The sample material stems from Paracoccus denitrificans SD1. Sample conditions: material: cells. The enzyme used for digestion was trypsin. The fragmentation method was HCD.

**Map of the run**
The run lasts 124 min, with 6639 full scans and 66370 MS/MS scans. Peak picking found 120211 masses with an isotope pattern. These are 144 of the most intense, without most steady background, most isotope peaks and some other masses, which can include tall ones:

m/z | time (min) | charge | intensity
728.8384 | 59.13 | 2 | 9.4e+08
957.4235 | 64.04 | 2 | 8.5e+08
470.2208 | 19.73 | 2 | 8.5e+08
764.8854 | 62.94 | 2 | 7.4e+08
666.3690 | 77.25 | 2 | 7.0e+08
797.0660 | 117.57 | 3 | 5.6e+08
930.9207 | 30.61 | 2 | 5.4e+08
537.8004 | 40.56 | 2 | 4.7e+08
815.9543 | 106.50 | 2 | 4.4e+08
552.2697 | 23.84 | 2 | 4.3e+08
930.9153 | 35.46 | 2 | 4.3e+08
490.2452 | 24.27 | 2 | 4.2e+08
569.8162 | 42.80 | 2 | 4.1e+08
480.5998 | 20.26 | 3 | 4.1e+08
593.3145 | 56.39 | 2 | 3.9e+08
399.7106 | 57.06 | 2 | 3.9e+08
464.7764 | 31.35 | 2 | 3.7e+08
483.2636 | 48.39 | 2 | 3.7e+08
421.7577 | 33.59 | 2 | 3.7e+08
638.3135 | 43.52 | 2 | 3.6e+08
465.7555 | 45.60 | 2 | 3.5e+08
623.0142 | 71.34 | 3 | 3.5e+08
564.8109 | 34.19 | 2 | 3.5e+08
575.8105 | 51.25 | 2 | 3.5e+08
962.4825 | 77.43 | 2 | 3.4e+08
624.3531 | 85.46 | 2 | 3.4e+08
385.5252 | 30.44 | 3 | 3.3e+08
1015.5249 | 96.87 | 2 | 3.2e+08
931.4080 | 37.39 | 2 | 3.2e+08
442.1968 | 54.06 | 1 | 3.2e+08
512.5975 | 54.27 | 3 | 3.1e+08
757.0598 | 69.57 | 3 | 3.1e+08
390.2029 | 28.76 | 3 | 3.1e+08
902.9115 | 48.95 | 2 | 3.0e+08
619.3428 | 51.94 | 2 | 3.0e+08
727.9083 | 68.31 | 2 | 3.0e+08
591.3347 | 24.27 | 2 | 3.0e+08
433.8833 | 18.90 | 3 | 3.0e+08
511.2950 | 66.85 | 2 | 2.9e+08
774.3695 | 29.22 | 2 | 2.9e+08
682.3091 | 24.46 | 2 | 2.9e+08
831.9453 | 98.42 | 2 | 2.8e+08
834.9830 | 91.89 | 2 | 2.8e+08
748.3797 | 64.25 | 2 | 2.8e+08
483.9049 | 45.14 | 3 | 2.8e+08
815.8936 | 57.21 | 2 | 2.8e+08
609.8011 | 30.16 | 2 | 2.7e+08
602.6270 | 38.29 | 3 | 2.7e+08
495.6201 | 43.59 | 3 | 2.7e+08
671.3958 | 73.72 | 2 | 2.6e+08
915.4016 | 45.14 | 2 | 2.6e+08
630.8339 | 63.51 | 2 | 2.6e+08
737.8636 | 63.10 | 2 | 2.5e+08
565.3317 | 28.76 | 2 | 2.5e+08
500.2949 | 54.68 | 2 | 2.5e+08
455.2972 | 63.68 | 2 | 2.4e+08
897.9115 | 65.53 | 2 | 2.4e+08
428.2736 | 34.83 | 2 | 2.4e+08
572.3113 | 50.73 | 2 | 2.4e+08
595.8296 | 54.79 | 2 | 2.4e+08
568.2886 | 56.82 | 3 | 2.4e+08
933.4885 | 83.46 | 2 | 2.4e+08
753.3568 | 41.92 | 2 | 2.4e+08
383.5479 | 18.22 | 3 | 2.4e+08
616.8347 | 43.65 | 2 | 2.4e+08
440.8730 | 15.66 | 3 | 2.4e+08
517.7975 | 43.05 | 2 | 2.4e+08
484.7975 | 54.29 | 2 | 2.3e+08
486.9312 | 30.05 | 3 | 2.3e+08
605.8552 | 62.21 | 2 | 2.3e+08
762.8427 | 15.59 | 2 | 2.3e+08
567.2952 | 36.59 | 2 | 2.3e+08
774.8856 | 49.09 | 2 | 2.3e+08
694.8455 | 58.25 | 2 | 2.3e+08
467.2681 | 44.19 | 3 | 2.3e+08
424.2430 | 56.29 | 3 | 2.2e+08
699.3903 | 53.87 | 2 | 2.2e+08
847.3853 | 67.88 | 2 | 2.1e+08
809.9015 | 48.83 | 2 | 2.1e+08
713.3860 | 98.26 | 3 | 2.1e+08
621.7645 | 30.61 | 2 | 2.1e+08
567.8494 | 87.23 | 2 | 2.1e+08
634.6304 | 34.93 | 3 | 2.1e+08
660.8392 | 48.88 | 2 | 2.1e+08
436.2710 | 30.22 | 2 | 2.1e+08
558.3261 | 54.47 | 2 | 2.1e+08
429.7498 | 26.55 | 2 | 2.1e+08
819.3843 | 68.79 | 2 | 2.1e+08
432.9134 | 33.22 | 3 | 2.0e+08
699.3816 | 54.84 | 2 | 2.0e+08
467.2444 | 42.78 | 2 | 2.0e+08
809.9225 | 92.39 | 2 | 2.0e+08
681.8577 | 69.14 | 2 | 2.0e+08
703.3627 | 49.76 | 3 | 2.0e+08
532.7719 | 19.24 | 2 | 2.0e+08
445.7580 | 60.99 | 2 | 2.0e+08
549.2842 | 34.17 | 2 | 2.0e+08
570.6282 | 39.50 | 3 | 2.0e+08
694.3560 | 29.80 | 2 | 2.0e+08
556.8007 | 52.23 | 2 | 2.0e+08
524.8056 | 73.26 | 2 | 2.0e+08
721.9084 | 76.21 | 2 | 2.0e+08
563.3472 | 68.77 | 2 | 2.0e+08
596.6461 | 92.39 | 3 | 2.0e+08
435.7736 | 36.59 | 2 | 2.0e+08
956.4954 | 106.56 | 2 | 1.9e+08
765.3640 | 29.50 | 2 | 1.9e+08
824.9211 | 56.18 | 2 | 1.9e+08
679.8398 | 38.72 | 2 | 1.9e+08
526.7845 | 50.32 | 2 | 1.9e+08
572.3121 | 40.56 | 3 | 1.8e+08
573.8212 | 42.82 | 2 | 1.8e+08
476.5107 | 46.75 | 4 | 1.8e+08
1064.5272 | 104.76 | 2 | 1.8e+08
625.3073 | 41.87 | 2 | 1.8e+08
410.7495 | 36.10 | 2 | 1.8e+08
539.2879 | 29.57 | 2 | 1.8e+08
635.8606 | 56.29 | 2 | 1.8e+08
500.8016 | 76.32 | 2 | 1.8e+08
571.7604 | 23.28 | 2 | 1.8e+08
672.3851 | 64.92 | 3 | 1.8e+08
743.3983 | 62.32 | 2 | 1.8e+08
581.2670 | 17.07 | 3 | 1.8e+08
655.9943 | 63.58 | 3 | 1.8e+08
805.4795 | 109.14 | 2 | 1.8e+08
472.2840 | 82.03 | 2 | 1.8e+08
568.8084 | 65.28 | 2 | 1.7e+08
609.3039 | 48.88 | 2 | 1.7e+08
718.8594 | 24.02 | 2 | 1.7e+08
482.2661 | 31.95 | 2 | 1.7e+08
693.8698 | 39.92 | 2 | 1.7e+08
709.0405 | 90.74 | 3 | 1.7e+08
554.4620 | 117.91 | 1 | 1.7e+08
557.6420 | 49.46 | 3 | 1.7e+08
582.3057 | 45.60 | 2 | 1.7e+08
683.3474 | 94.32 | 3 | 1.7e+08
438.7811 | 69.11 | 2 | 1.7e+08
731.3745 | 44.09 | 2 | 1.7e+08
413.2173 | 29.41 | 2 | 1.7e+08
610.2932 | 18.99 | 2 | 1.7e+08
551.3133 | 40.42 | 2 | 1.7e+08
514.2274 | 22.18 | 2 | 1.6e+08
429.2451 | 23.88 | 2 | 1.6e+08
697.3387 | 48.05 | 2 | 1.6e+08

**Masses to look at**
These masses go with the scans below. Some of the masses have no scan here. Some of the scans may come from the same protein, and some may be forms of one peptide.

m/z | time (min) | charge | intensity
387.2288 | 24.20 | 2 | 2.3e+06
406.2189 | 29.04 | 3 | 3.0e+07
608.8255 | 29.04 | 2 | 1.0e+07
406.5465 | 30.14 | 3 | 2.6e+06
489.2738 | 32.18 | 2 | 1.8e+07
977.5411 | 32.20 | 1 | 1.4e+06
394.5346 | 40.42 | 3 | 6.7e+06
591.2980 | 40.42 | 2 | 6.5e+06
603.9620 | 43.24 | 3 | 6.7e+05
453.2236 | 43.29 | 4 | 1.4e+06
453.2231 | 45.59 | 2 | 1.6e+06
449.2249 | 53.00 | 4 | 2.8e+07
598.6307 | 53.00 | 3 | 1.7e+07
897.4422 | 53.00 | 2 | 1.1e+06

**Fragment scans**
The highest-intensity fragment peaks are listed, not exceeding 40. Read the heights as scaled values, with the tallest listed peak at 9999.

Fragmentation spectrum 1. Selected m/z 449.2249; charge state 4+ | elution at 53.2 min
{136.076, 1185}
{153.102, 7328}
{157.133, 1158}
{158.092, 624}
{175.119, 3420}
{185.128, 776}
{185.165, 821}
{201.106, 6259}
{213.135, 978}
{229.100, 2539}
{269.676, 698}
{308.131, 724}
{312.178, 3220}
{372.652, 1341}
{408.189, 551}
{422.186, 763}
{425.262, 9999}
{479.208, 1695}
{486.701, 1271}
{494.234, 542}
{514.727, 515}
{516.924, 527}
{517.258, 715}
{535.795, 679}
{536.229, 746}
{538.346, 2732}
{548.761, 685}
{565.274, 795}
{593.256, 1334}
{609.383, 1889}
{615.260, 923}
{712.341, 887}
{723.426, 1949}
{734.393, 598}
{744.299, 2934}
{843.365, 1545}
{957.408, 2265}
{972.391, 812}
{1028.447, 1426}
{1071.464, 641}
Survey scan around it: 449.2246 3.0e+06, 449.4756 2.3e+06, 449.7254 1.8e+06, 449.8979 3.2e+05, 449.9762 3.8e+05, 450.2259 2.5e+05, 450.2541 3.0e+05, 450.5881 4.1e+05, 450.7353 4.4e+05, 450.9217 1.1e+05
Interpreted peaks:
| m/z | ion |
|---|---|
| 175.119 | y1 +R |
| 312.178 | y2 +H |
| 425.262 | y3 +L |
| 213.135 | y3^2 |
| 538.346 | y4 +I |
| 269.676 | y4^2 |
| 609.383 | y5 +A |
| 723.426 | y6 +N |
| 229.100 | b2 +PM |
| 972.391 | b8 |
| 486.701 | b8^2 |
| 1071.464 | b9 +V |
| 536.229 | b9^2 |
| 593.256 | b10^2 +N |
| 158.092 | y1-NH3 |
| 201.106 | a2 |
| 157.133 | internal AI-CO |
| 185.128 | internal AI |
| 615.260 | internal PMRDD |
| 744.299 | internal PMRDDE |
Best hit: PMPMRDDEVNAILHR - 99%
Source protein: Transcription termination/antitermination protein NusG (nusG, A1B010)

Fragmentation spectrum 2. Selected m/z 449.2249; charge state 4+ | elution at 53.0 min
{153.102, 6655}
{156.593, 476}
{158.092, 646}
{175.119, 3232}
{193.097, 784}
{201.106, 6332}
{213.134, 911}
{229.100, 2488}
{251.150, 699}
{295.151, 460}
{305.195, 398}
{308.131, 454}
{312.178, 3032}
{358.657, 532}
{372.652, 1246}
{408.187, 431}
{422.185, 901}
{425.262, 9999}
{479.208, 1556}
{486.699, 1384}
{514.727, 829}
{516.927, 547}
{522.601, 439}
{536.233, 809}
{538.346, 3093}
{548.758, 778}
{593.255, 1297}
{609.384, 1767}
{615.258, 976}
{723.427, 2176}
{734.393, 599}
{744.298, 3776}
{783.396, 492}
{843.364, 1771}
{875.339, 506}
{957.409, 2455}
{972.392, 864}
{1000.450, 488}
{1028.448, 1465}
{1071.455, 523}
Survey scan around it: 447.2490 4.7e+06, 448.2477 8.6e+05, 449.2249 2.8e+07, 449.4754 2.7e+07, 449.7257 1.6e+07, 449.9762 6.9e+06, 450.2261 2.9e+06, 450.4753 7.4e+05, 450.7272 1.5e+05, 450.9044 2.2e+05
The same precursor as scan 1 and at about the same time. Recurring here: that scan's b10^2, y1, y2, y3, y3^2, y4, y5 and y6.
Interpreted peaks:
| m/z | ion |
|---|---|
| 175.119 | y1 +R |
| 312.178 | y2 +H |
| 156.593 | y2^2 |
| 425.262 | y3 +L |
| 213.134 | y3^2 |
| 538.346 | y4 +I |
| 609.384 | y5 +A |
| 305.195 | y5^2 |
| 723.427 | y6 +N |
| 783.396 | y13^2 |
| 522.601 | y13^3 |
| 229.100 | b2 +PM |
| 972.392 | b8 |
| 486.699 | b8^2 |
| 1071.455 | b9 +V |
| 536.233 | b9^2 |
| 593.255 | b10^2 +N |
| 158.092 | y1-NH3 |
| 295.151 | y2-NH3 |
| 201.106 | a2 |
| 251.150 | internal LH |
| 615.258 | internal PMRDD |
| 744.298 | internal PMRDDE |
Best hit: PMPMRDDEVNAILHR - 99%
Source protein: Transcription termination/antitermination protein NusG (nusG, A1B010)

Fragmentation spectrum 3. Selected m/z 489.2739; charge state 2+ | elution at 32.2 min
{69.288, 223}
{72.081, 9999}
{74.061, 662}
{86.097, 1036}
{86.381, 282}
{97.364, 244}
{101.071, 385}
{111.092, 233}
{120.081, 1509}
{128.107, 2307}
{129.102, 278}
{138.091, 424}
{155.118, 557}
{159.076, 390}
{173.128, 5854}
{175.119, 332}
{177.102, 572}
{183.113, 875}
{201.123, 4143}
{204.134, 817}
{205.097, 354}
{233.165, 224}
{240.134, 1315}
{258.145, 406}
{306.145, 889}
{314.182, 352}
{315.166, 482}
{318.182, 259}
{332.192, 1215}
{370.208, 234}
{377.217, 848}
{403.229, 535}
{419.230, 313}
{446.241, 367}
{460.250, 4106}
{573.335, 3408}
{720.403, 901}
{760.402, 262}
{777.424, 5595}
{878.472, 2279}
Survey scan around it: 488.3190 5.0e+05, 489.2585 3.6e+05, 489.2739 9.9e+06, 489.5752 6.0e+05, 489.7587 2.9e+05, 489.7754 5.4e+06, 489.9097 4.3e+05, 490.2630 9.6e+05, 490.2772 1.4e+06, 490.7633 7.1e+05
Interpreted peaks:
| m/z | ion |
|---|---|
| 204.134 | y2 +GK |
| 332.192 | y3 +Q |
| 403.229 | y4 +A |
| 460.250 | y5 +G |
| 573.335 | y6 +L |
| 720.403 | y7 +F |
| 777.424 | y8 +G |
| 878.472 | y9 +T |
| 201.123 | b2 +VT |
| 258.145 | b3 +G |
| 129.102 | y1-H2O |
| 314.182 | y3-H2O |
| 315.166 | y3-NH3 |
| 760.402 | y8-NH3 |
| 183.113 | b2-H2O |
| 240.134 | b3-H2O |
| 173.128 | a2 |
| 159.076 | internal TG |
| 177.102 | internal GF-CO |
| 205.097 | internal GF |
| 306.145 | internal TGF |
| 318.182 | internal GFL |
| 370.208 | internal LGAQ |
| 419.230 | internal TGFL |
| 72.081 | immonium V |
| 74.061 | immonium T |
| 86.097 | immonium L/I |
| 101.071 | immonium Q |
| 120.081 | immonium F |
Best hit: VTGFLGAQGK - 99%
Source protein: Transcription termination/antitermination protein NusG (nusG, A1B010)

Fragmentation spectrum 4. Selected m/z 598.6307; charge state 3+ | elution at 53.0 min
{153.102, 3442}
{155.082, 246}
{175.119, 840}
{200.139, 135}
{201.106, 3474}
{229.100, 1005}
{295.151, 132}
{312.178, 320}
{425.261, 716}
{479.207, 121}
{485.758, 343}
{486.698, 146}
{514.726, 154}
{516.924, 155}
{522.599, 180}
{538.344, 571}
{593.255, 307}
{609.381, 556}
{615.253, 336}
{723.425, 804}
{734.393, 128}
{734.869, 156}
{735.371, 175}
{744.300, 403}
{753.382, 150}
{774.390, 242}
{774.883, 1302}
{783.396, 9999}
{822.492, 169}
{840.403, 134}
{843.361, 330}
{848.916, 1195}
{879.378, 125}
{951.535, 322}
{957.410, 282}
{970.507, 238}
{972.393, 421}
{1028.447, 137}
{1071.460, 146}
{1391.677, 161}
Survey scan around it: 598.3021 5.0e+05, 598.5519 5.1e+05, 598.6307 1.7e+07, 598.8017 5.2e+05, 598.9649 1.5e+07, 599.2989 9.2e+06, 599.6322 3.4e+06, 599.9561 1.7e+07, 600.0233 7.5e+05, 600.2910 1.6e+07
The same neutral mass as scan 1, at another charge and at about the same time. Shared peaks include that scan's b9, b10^2, y1, y2, y3, y4, y5 and y6.
Interpreted peaks:
| m/z | ion |
|---|---|
| 175.119 | y1 +R |
| 312.178 | y2 +H |
| 425.261 | y3 +L |
| 538.344 | y4 +I |
| 609.381 | y5 +A |
| 723.425 | y6 +N |
| 822.492 | y7 +V |
| 951.535 | y8 +E |
| 734.869 | y12^2 |
| 783.396 | y13^2 +P |
| 522.599 | y13^3 |
| 848.916 | y14^2 +M |
| 229.100 | b2 +PM |
| 972.393 | b8 |
| 486.698 | b8^2 |
| 1071.460 | b9 +V |
| 593.255 | b10^2 +N |
| 295.151 | y2-NH3 |
| 774.390 | y13-H2O^2 |
| 774.883 | y13-NH3^2 |
| 840.403 | y14-NH3^2 |
| 201.106 | a2 |
| 615.253 | internal PMRDD |
| 744.300 | internal PMRDDE |
| 735.371 | y12^2 M+1 |
Best hit: PMPMRDDEVNAILHR - 99%
Source protein: Transcription termination/antitermination protein NusG (nusG, A1B010)

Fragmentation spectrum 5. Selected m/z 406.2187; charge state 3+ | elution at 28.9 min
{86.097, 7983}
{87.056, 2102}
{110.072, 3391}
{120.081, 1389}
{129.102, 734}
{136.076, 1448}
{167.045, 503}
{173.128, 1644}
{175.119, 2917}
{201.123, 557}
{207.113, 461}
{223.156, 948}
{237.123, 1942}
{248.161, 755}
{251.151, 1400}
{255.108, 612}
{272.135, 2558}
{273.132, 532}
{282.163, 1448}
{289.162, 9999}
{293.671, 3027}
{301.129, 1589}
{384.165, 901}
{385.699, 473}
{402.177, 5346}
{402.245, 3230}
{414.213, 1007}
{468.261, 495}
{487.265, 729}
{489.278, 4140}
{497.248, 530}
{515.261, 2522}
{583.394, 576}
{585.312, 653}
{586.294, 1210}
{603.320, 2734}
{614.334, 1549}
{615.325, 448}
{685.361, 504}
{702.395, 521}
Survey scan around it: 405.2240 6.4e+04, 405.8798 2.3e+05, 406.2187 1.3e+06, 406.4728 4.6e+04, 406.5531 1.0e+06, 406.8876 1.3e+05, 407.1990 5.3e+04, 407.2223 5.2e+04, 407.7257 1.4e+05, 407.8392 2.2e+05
Interpreted peaks:
| m/z | ion |
|---|---|
| 175.119 | y1 +R |
| 289.162 | y2 +N |
| 402.245 | y3 +I |
| 489.278 | y4 +S |
| 603.320 | y5 +N |
| 702.395 | y6 +V |
| 402.177 | b3 +TYH |
| 515.261 | b4 +L |
| 614.334 | b5 +V |
| 272.135 | y2-NH3 |
| 585.312 | y5-H2O |
| 586.294 | y5-NH3 |
| 685.361 | y6-NH3 |
| 468.261 | y8-NH3^2 |
| 384.165 | b3-H2O |
| 497.248 | b4-H2O |
| 237.123 | a2 |
| 487.265 | a4 |
| 173.128 | internal SI-CO |
| 201.123 | internal SI |
| 223.156 | internal HL-CO |
| 251.151 | internal HL |
| 273.132 | internal YH-CO |
| 301.129 | internal YH |
| 414.213 | internal YHL |
| 86.097 | immonium L/I |
| 87.056 | immonium N |
| 110.072 | immonium H |
| 136.076 | immonium Y |
Best hit: TYHLVNSINR - 99%
Source protein: Transcription termination/antitermination protein NusG (nusG, A1B010)

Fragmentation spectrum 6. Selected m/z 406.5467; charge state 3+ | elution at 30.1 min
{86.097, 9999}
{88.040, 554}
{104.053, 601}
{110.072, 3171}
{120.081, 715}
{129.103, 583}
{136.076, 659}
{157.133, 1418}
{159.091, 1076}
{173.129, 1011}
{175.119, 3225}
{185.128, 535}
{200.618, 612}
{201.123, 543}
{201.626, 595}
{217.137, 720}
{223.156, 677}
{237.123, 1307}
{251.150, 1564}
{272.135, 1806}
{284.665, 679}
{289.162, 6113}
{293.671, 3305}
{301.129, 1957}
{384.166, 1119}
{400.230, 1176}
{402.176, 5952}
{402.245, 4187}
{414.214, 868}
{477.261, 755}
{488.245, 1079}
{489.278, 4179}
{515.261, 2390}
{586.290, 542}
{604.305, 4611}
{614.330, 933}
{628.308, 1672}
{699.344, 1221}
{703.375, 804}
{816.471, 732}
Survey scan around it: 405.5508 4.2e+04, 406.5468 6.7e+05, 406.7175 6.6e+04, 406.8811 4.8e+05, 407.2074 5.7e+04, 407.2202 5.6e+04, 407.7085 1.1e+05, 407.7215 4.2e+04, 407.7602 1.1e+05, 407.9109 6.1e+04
Against scan 5, this peptide measures about 0.98 Da heavier. Recurring here: scan 5's b3, b4, b5, y1, y2, y3 and y4. Moved by the same mass: that scan's y5 to 604.305, y6 to 703.375.
Interpreted peaks:
| m/z | ion |
|---|---|
| 175.119 | y1 +R |
| 289.162 | y2 +N |
| 402.245 | y3 +I |
| 201.626 | y3^2 |
| 489.278 | y4 +S |
| 604.305 | y5 +N(+0.98) |
| 703.375 | y6 +V |
| 477.261 | y8^2 +HL |
| 402.176 | b3 +TYH |
| 515.261 | b4 +L |
| 614.330 | b5 +V |
| 272.135 | y2-NH3 |
| 586.290 | y5-H2O |
| 384.166 | b3-H2O |
| 237.123 | a2 |
| 173.129 | internal SI-CO |
| 201.123 | internal SI |
| 223.156 | internal HL-CO |
| 251.150 | internal HL |
| 301.129 | internal YH |
| 414.214 | internal YHL |
| 86.097 | immonium L/I |
| 110.072 | immonium H |
| 136.076 | immonium Y |
Best hit: TYHLVN(+0.98)SINR - 99%
Source protein: Transcription termination/antitermination protein NusG (nusG, A1B010)

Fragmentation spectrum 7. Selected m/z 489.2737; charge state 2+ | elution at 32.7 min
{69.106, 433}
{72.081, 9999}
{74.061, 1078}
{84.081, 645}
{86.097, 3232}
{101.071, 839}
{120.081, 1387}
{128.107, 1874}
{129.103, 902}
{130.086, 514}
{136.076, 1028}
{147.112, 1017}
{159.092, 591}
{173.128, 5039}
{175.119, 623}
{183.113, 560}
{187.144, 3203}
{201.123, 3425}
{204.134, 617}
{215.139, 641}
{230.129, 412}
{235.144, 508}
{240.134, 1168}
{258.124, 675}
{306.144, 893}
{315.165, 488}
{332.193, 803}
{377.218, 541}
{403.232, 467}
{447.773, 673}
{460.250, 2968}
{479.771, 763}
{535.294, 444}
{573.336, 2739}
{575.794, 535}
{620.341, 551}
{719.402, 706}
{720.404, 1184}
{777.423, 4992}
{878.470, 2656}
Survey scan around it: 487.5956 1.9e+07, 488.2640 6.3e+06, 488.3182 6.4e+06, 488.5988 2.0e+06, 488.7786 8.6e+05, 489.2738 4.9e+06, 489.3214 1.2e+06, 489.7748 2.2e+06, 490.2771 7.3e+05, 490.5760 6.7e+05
The same precursor as scan 3. The peaks in common include that scan's y2, y3, y4, y5, y6, y7, y8 and y9.
Interpreted peaks:
| m/z | ion |
|---|---|
| 147.112 | y1 +K |
| 204.134 | y2 +G |
| 332.193 | y3 +Q |
| 403.232 | y4 +A |
| 460.250 | y5 +G |
| 573.336 | y6 +L |
| 720.404 | y7 +F |
| 777.423 | y8 +G |
| 878.470 | y9 +T |
| 201.123 | b2 +VT |
| 129.103 | y1-H2O |
| 130.086 | y1-NH3 |
| 315.165 | y3-NH3 |
| 183.113 | b2-H2O |
| 240.134 | b3-H2O |
| 173.128 | a2 |
| 306.144 | internal TGF |
| 72.081 | immonium V |
| 74.061 | immonium T |
| 84.081 | immonium K-NH3 |
| 86.097 | immonium L/I |
| 101.071 | immonium Q |
| 120.081 | immonium F |
Best hit: VTGFLGAQGK - 99%
Source protein: Transcription termination/antitermination protein NusG (nusG, A1B010)

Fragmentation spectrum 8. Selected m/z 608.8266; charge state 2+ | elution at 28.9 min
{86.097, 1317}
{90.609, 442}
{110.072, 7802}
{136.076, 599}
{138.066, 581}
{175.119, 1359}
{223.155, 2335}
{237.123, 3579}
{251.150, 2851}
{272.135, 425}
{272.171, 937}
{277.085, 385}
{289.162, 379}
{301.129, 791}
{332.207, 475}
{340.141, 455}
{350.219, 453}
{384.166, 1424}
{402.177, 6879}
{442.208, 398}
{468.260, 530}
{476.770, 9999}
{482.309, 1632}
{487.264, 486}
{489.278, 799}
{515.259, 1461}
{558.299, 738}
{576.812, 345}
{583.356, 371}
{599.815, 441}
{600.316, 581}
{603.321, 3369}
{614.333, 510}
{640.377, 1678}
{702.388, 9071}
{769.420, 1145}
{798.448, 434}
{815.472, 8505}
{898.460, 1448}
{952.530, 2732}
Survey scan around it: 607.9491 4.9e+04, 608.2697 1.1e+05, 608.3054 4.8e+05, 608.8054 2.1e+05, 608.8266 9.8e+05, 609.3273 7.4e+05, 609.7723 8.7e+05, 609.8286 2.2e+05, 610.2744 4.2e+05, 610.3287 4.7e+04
Same neutral mass as scan 5, in a different charge state and at about the same time. The peaks in common include that scan's b3, b4, b5, y1, y2, y4, y5 and y6.
Interpreted peaks:
| m/z | ion |
|---|---|
| 175.119 | y1 +R |
| 289.162 | y2 +N |
| 489.278 | y4 +SI |
| 603.321 | y5 +N |
| 702.388 | y6 +V |
| 815.472 | y7 +L |
| 952.530 | y8 +H |
| 476.770 | y8^2 |
| 558.299 | y9^2 +Y |
| 402.177 | b3 +TYH |
| 515.259 | b4 +L |
| 614.333 | b5 +V |
| 272.135 | y2-NH3 |
| 798.448 | y7-NH3 |
| 468.260 | y8-NH3^2 |
| 384.166 | b3-H2O |
| 237.123 | a2 |
| 487.264 | a4 |
| 599.815 | prec-H2O^2 |
| 600.316 | prec-NH3^2 |
| 223.155 | internal HL-CO |
| 251.150 | internal HL |
| 301.129 | internal YH |
| 350.219 | internal HLV |
| 86.097 | immonium L/I |
| 110.072 | immonium H |
| 136.076 | immonium Y |
Best hit: TYHLVNSINR - 99%
Source protein: Transcription termination/antitermination protein NusG (nusG, A1B010)

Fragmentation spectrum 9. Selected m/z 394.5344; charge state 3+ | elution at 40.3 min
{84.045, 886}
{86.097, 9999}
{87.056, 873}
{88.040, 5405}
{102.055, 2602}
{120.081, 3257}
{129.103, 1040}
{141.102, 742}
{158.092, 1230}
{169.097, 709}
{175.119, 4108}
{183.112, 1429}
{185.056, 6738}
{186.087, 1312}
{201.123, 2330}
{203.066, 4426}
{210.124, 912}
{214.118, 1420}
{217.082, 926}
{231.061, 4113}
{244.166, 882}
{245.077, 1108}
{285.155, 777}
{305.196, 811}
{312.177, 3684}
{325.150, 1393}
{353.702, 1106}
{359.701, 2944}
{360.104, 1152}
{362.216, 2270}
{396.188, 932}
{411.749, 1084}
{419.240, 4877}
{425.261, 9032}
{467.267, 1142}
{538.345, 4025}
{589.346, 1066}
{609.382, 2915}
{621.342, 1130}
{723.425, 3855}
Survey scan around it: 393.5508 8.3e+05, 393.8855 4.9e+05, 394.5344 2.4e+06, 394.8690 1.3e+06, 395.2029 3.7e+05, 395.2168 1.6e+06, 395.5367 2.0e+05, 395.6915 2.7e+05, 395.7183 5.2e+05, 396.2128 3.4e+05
Relative to scan 4, the neutral mass is about 612.29 Da lighter. Recurring here: that scan's y1, y2, y3, y4, y5 and y6. Shifted by that mass: that scan's b8 to 360.104 (b3 here).
Interpreted peaks:
| m/z | ion |
|---|---|
| 175.119 | y1 +R |
| 312.177 | y2 +H |
| 425.261 | y3 +L |
| 538.345 | y4 +I |
| 609.382 | y5 +A |
| 305.196 | y5^2 |
| 723.425 | y6 +N |
| 362.216 | y6^2 |
| 411.749 | y7^2 +V |
| 231.061 | b2 +DD |
| 360.104 | b3 +E |
| 158.092 | y1-NH3 |
| 353.702 | y6-NH3^2 |
| 467.267 | y8-H2O^2 |
| 88.040 | a1 |
| 203.066 | a2 |
| 186.087 | internal NA |
| 214.118 | internal VN |
| 217.082 | internal DE-CO |
| 245.077 | internal DE |
| 285.155 | internal VNA |
| 84.045 | immonium E-H2O |
| 86.097 | immonium L/I |
| 87.056 | immonium N |
| 102.055 | immonium E |
Best hit: DDEVNAILHR - 99%
Source protein: Transcription termination/antitermination protein NusG (nusG, A1B010)

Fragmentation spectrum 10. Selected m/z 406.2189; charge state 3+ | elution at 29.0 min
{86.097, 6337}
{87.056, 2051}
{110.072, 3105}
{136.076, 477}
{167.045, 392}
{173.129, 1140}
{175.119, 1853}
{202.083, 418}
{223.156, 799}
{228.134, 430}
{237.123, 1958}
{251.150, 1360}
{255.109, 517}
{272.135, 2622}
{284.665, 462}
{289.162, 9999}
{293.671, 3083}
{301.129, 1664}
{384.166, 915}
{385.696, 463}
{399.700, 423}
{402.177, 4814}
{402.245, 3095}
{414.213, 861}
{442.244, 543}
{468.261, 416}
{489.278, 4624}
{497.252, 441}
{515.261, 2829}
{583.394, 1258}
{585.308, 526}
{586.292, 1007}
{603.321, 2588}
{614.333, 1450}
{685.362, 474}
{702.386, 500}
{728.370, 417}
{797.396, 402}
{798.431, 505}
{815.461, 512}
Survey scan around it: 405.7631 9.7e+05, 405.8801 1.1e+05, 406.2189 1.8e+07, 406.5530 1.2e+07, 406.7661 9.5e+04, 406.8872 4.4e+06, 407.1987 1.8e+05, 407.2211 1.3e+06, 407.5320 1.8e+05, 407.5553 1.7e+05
Same precursor as scan 5 and at about the same time. Shared peaks include that scan's b4, b5, y1, y2, y3, y4, y5 and y6.
Interpreted peaks:
| m/z | ion |
|---|---|
| 175.119 | y1 +R |
| 289.162 | y2 +N |
| 402.245 | y3 +I |
| 489.278 | y4 +S |
| 603.321 | y5 +N |
| 702.386 | y6 +V |
| 402.177 | b3 +TYH |
| 515.261 | b4 +L |
| 614.333 | b5 +V |
| 728.370 | b6 +N |
| 272.135 | y2-NH3 |
| 585.308 | y5-H2O |
| 586.292 | y5-NH3 |
| 685.362 | y6-NH3 |
| 468.261 | y8-NH3^2 |
| 384.166 | b3-H2O |
| 497.252 | b4-H2O |
| 797.396 | b7-H2O |
| 237.123 | a2 |
| 202.083 | internal NS |
| 223.156 | internal HL-CO |
| 228.134 | internal IN |
| 251.150 | internal HL |
| 301.129 | internal YH |
| 414.213 | internal YHL |
| 86.097 | immonium L/I |
| 87.056 | immonium N |
| 110.072 | immonium H |
| 136.076 | immonium Y |
Best hit: TYHLVNSINR - 99%
Source protein: Transcription termination/antitermination protein NusG (nusG, A1B010)

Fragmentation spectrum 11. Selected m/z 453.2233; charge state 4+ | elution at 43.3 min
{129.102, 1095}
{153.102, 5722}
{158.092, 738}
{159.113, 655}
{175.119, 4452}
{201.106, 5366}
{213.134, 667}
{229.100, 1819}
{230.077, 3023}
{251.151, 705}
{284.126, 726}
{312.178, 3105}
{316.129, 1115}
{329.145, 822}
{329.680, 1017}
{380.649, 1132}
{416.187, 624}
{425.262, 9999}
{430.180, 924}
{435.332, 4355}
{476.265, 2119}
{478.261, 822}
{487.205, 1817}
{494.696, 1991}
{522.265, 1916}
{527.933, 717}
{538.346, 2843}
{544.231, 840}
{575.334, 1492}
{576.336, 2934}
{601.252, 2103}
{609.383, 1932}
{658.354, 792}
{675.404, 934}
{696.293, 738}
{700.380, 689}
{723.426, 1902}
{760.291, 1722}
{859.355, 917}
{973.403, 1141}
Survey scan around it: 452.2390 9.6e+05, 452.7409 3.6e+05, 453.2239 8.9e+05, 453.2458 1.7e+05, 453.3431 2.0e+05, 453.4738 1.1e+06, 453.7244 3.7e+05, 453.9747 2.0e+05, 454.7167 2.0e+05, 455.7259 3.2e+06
Against scan 1, the neutral mass is about 15.99 Da heavier. The peaks in common include scan 1's b2, y1, y2, y3, y3^2, y4, y5 and y6. Shifted by that mass, divided by the ion's charge: that scan's b8^2 to 494.696, b9^2 to 544.231, b10^2 to 601.252.
Interpreted peaks:
| m/z | ion |
|---|---|
| 175.119 | y1 +R |
| 312.178 | y2 +H |
| 425.262 | y3 +L |
| 213.134 | y3^2 |
| 538.346 | y4 +I |
| 609.383 | y5 +A |
| 723.426 | y6 +N |
| 527.933 | y13^3 |
| 229.100 | b2 +PM |
| 430.180 | b7^2 |
| 494.696 | b8^2 +E |
| 544.231 | b9^2 +V |
| 601.252 | b10^2 +N |
| 158.092 | y1-NH3 |
| 201.106 | a2 |
| 251.151 | internal LH |
| 760.291 | internal PM(+15.99)RDDE |
Best hit: PMPM(+15.99)RDDEVNAILHR - 85%; PMP(+15.99)MRDDEVNAILHR - 5%
Source protein: Transcription termination/antitermination protein NusG (nusG, A1B010)

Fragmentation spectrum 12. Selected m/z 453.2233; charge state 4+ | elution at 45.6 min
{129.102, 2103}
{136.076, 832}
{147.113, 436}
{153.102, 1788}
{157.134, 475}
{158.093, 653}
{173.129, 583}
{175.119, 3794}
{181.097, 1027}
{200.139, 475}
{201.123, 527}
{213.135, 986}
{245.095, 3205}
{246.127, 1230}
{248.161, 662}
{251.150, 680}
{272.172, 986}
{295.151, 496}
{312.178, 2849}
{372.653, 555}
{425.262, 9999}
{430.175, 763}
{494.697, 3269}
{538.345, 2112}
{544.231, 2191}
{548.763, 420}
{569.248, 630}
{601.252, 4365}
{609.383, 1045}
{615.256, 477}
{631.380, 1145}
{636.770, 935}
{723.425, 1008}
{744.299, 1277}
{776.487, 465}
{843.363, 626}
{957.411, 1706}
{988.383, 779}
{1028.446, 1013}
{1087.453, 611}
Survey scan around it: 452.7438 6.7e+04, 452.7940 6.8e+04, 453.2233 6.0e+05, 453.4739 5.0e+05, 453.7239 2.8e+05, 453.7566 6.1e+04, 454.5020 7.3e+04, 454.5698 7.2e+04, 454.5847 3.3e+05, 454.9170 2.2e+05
Same precursor as scan 11, but 2 min later. A modification may sit on another residue here, which would move the fragments between the two sites. Shared peaks include that scan's b10^2, y1, y2, y3, y3^2, y4, y5 and y6.
Interpreted peaks:
| m/z | ion |
|---|---|
| 175.119 | y1 +R |
| 312.178 | y2 +H |
| 425.262 | y3 +L |
| 213.135 | y3^2 |
| 538.345 | y4 +I |
| 609.383 | y5 +A |
| 723.425 | y6 +N |
| 245.095 | b2 +PM(+15.99) |
| 430.175 | b7^2 |
| 988.383 | b8 +E |
| 494.697 | b8^2 |
| 1087.453 | b9 +V |
| 544.231 | b9^2 |
| 601.252 | b10^2 +N |
| 636.770 | b11^2 +A |
| 158.093 | y1-NH3 |
| 295.151 | y2-NH3 |
| 181.097 | b2-CH4SO |
| 251.150 | internal LH |
| 615.256 | internal PMRDD |
| 744.299 | internal PMRDDE |
Best hit: PM(+15.99)PMRDDEVNAILHR - 85%; P(+15.99)MPMRDDEVNAILHR - 10%
Source protein: Transcription termination/antitermination protein NusG (nusG, A1B010)

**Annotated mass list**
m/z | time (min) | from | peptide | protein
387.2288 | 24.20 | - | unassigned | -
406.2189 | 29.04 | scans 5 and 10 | TYHLVNSINR | nusG
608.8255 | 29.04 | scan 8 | TYHLVNSINR | nusG
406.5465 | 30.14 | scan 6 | TYHLVN(+0.98)SINR | nusG
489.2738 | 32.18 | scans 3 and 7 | VTGFLGAQGK | nusG
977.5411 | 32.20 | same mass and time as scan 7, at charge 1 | VTGFLGAQGK | nusG
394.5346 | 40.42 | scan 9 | DDEVNAILHR | nusG
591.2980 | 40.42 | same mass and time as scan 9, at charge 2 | DDEVNAILHR | nusG
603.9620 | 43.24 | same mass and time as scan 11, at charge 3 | PMPM(+15.99)RDDEVNAILHR (site uncertain) | nusG
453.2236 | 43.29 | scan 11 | PMPM(+15.99)RDDEVNAILHR (site uncertain) | nusG
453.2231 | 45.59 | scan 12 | PM(+15.99)PMRDDEVNAILHR (site uncertain) | nusG
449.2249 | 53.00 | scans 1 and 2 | PMPMRDDEVNAILHR | nusG
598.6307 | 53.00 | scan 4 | PMPMRDDEVNAILHR | nusG
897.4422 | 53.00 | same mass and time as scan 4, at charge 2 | PMPMRDDEVNAILHR | nusG

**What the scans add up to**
- Scans 1, 2, 3, 4, 5, 6, 7, 8, 9, 10, 11 and 12: 4 peptides of Transcription termination/antitermination protein NusG (nusG, A1B010). These scans cover residues 75-109 of its 179 residues.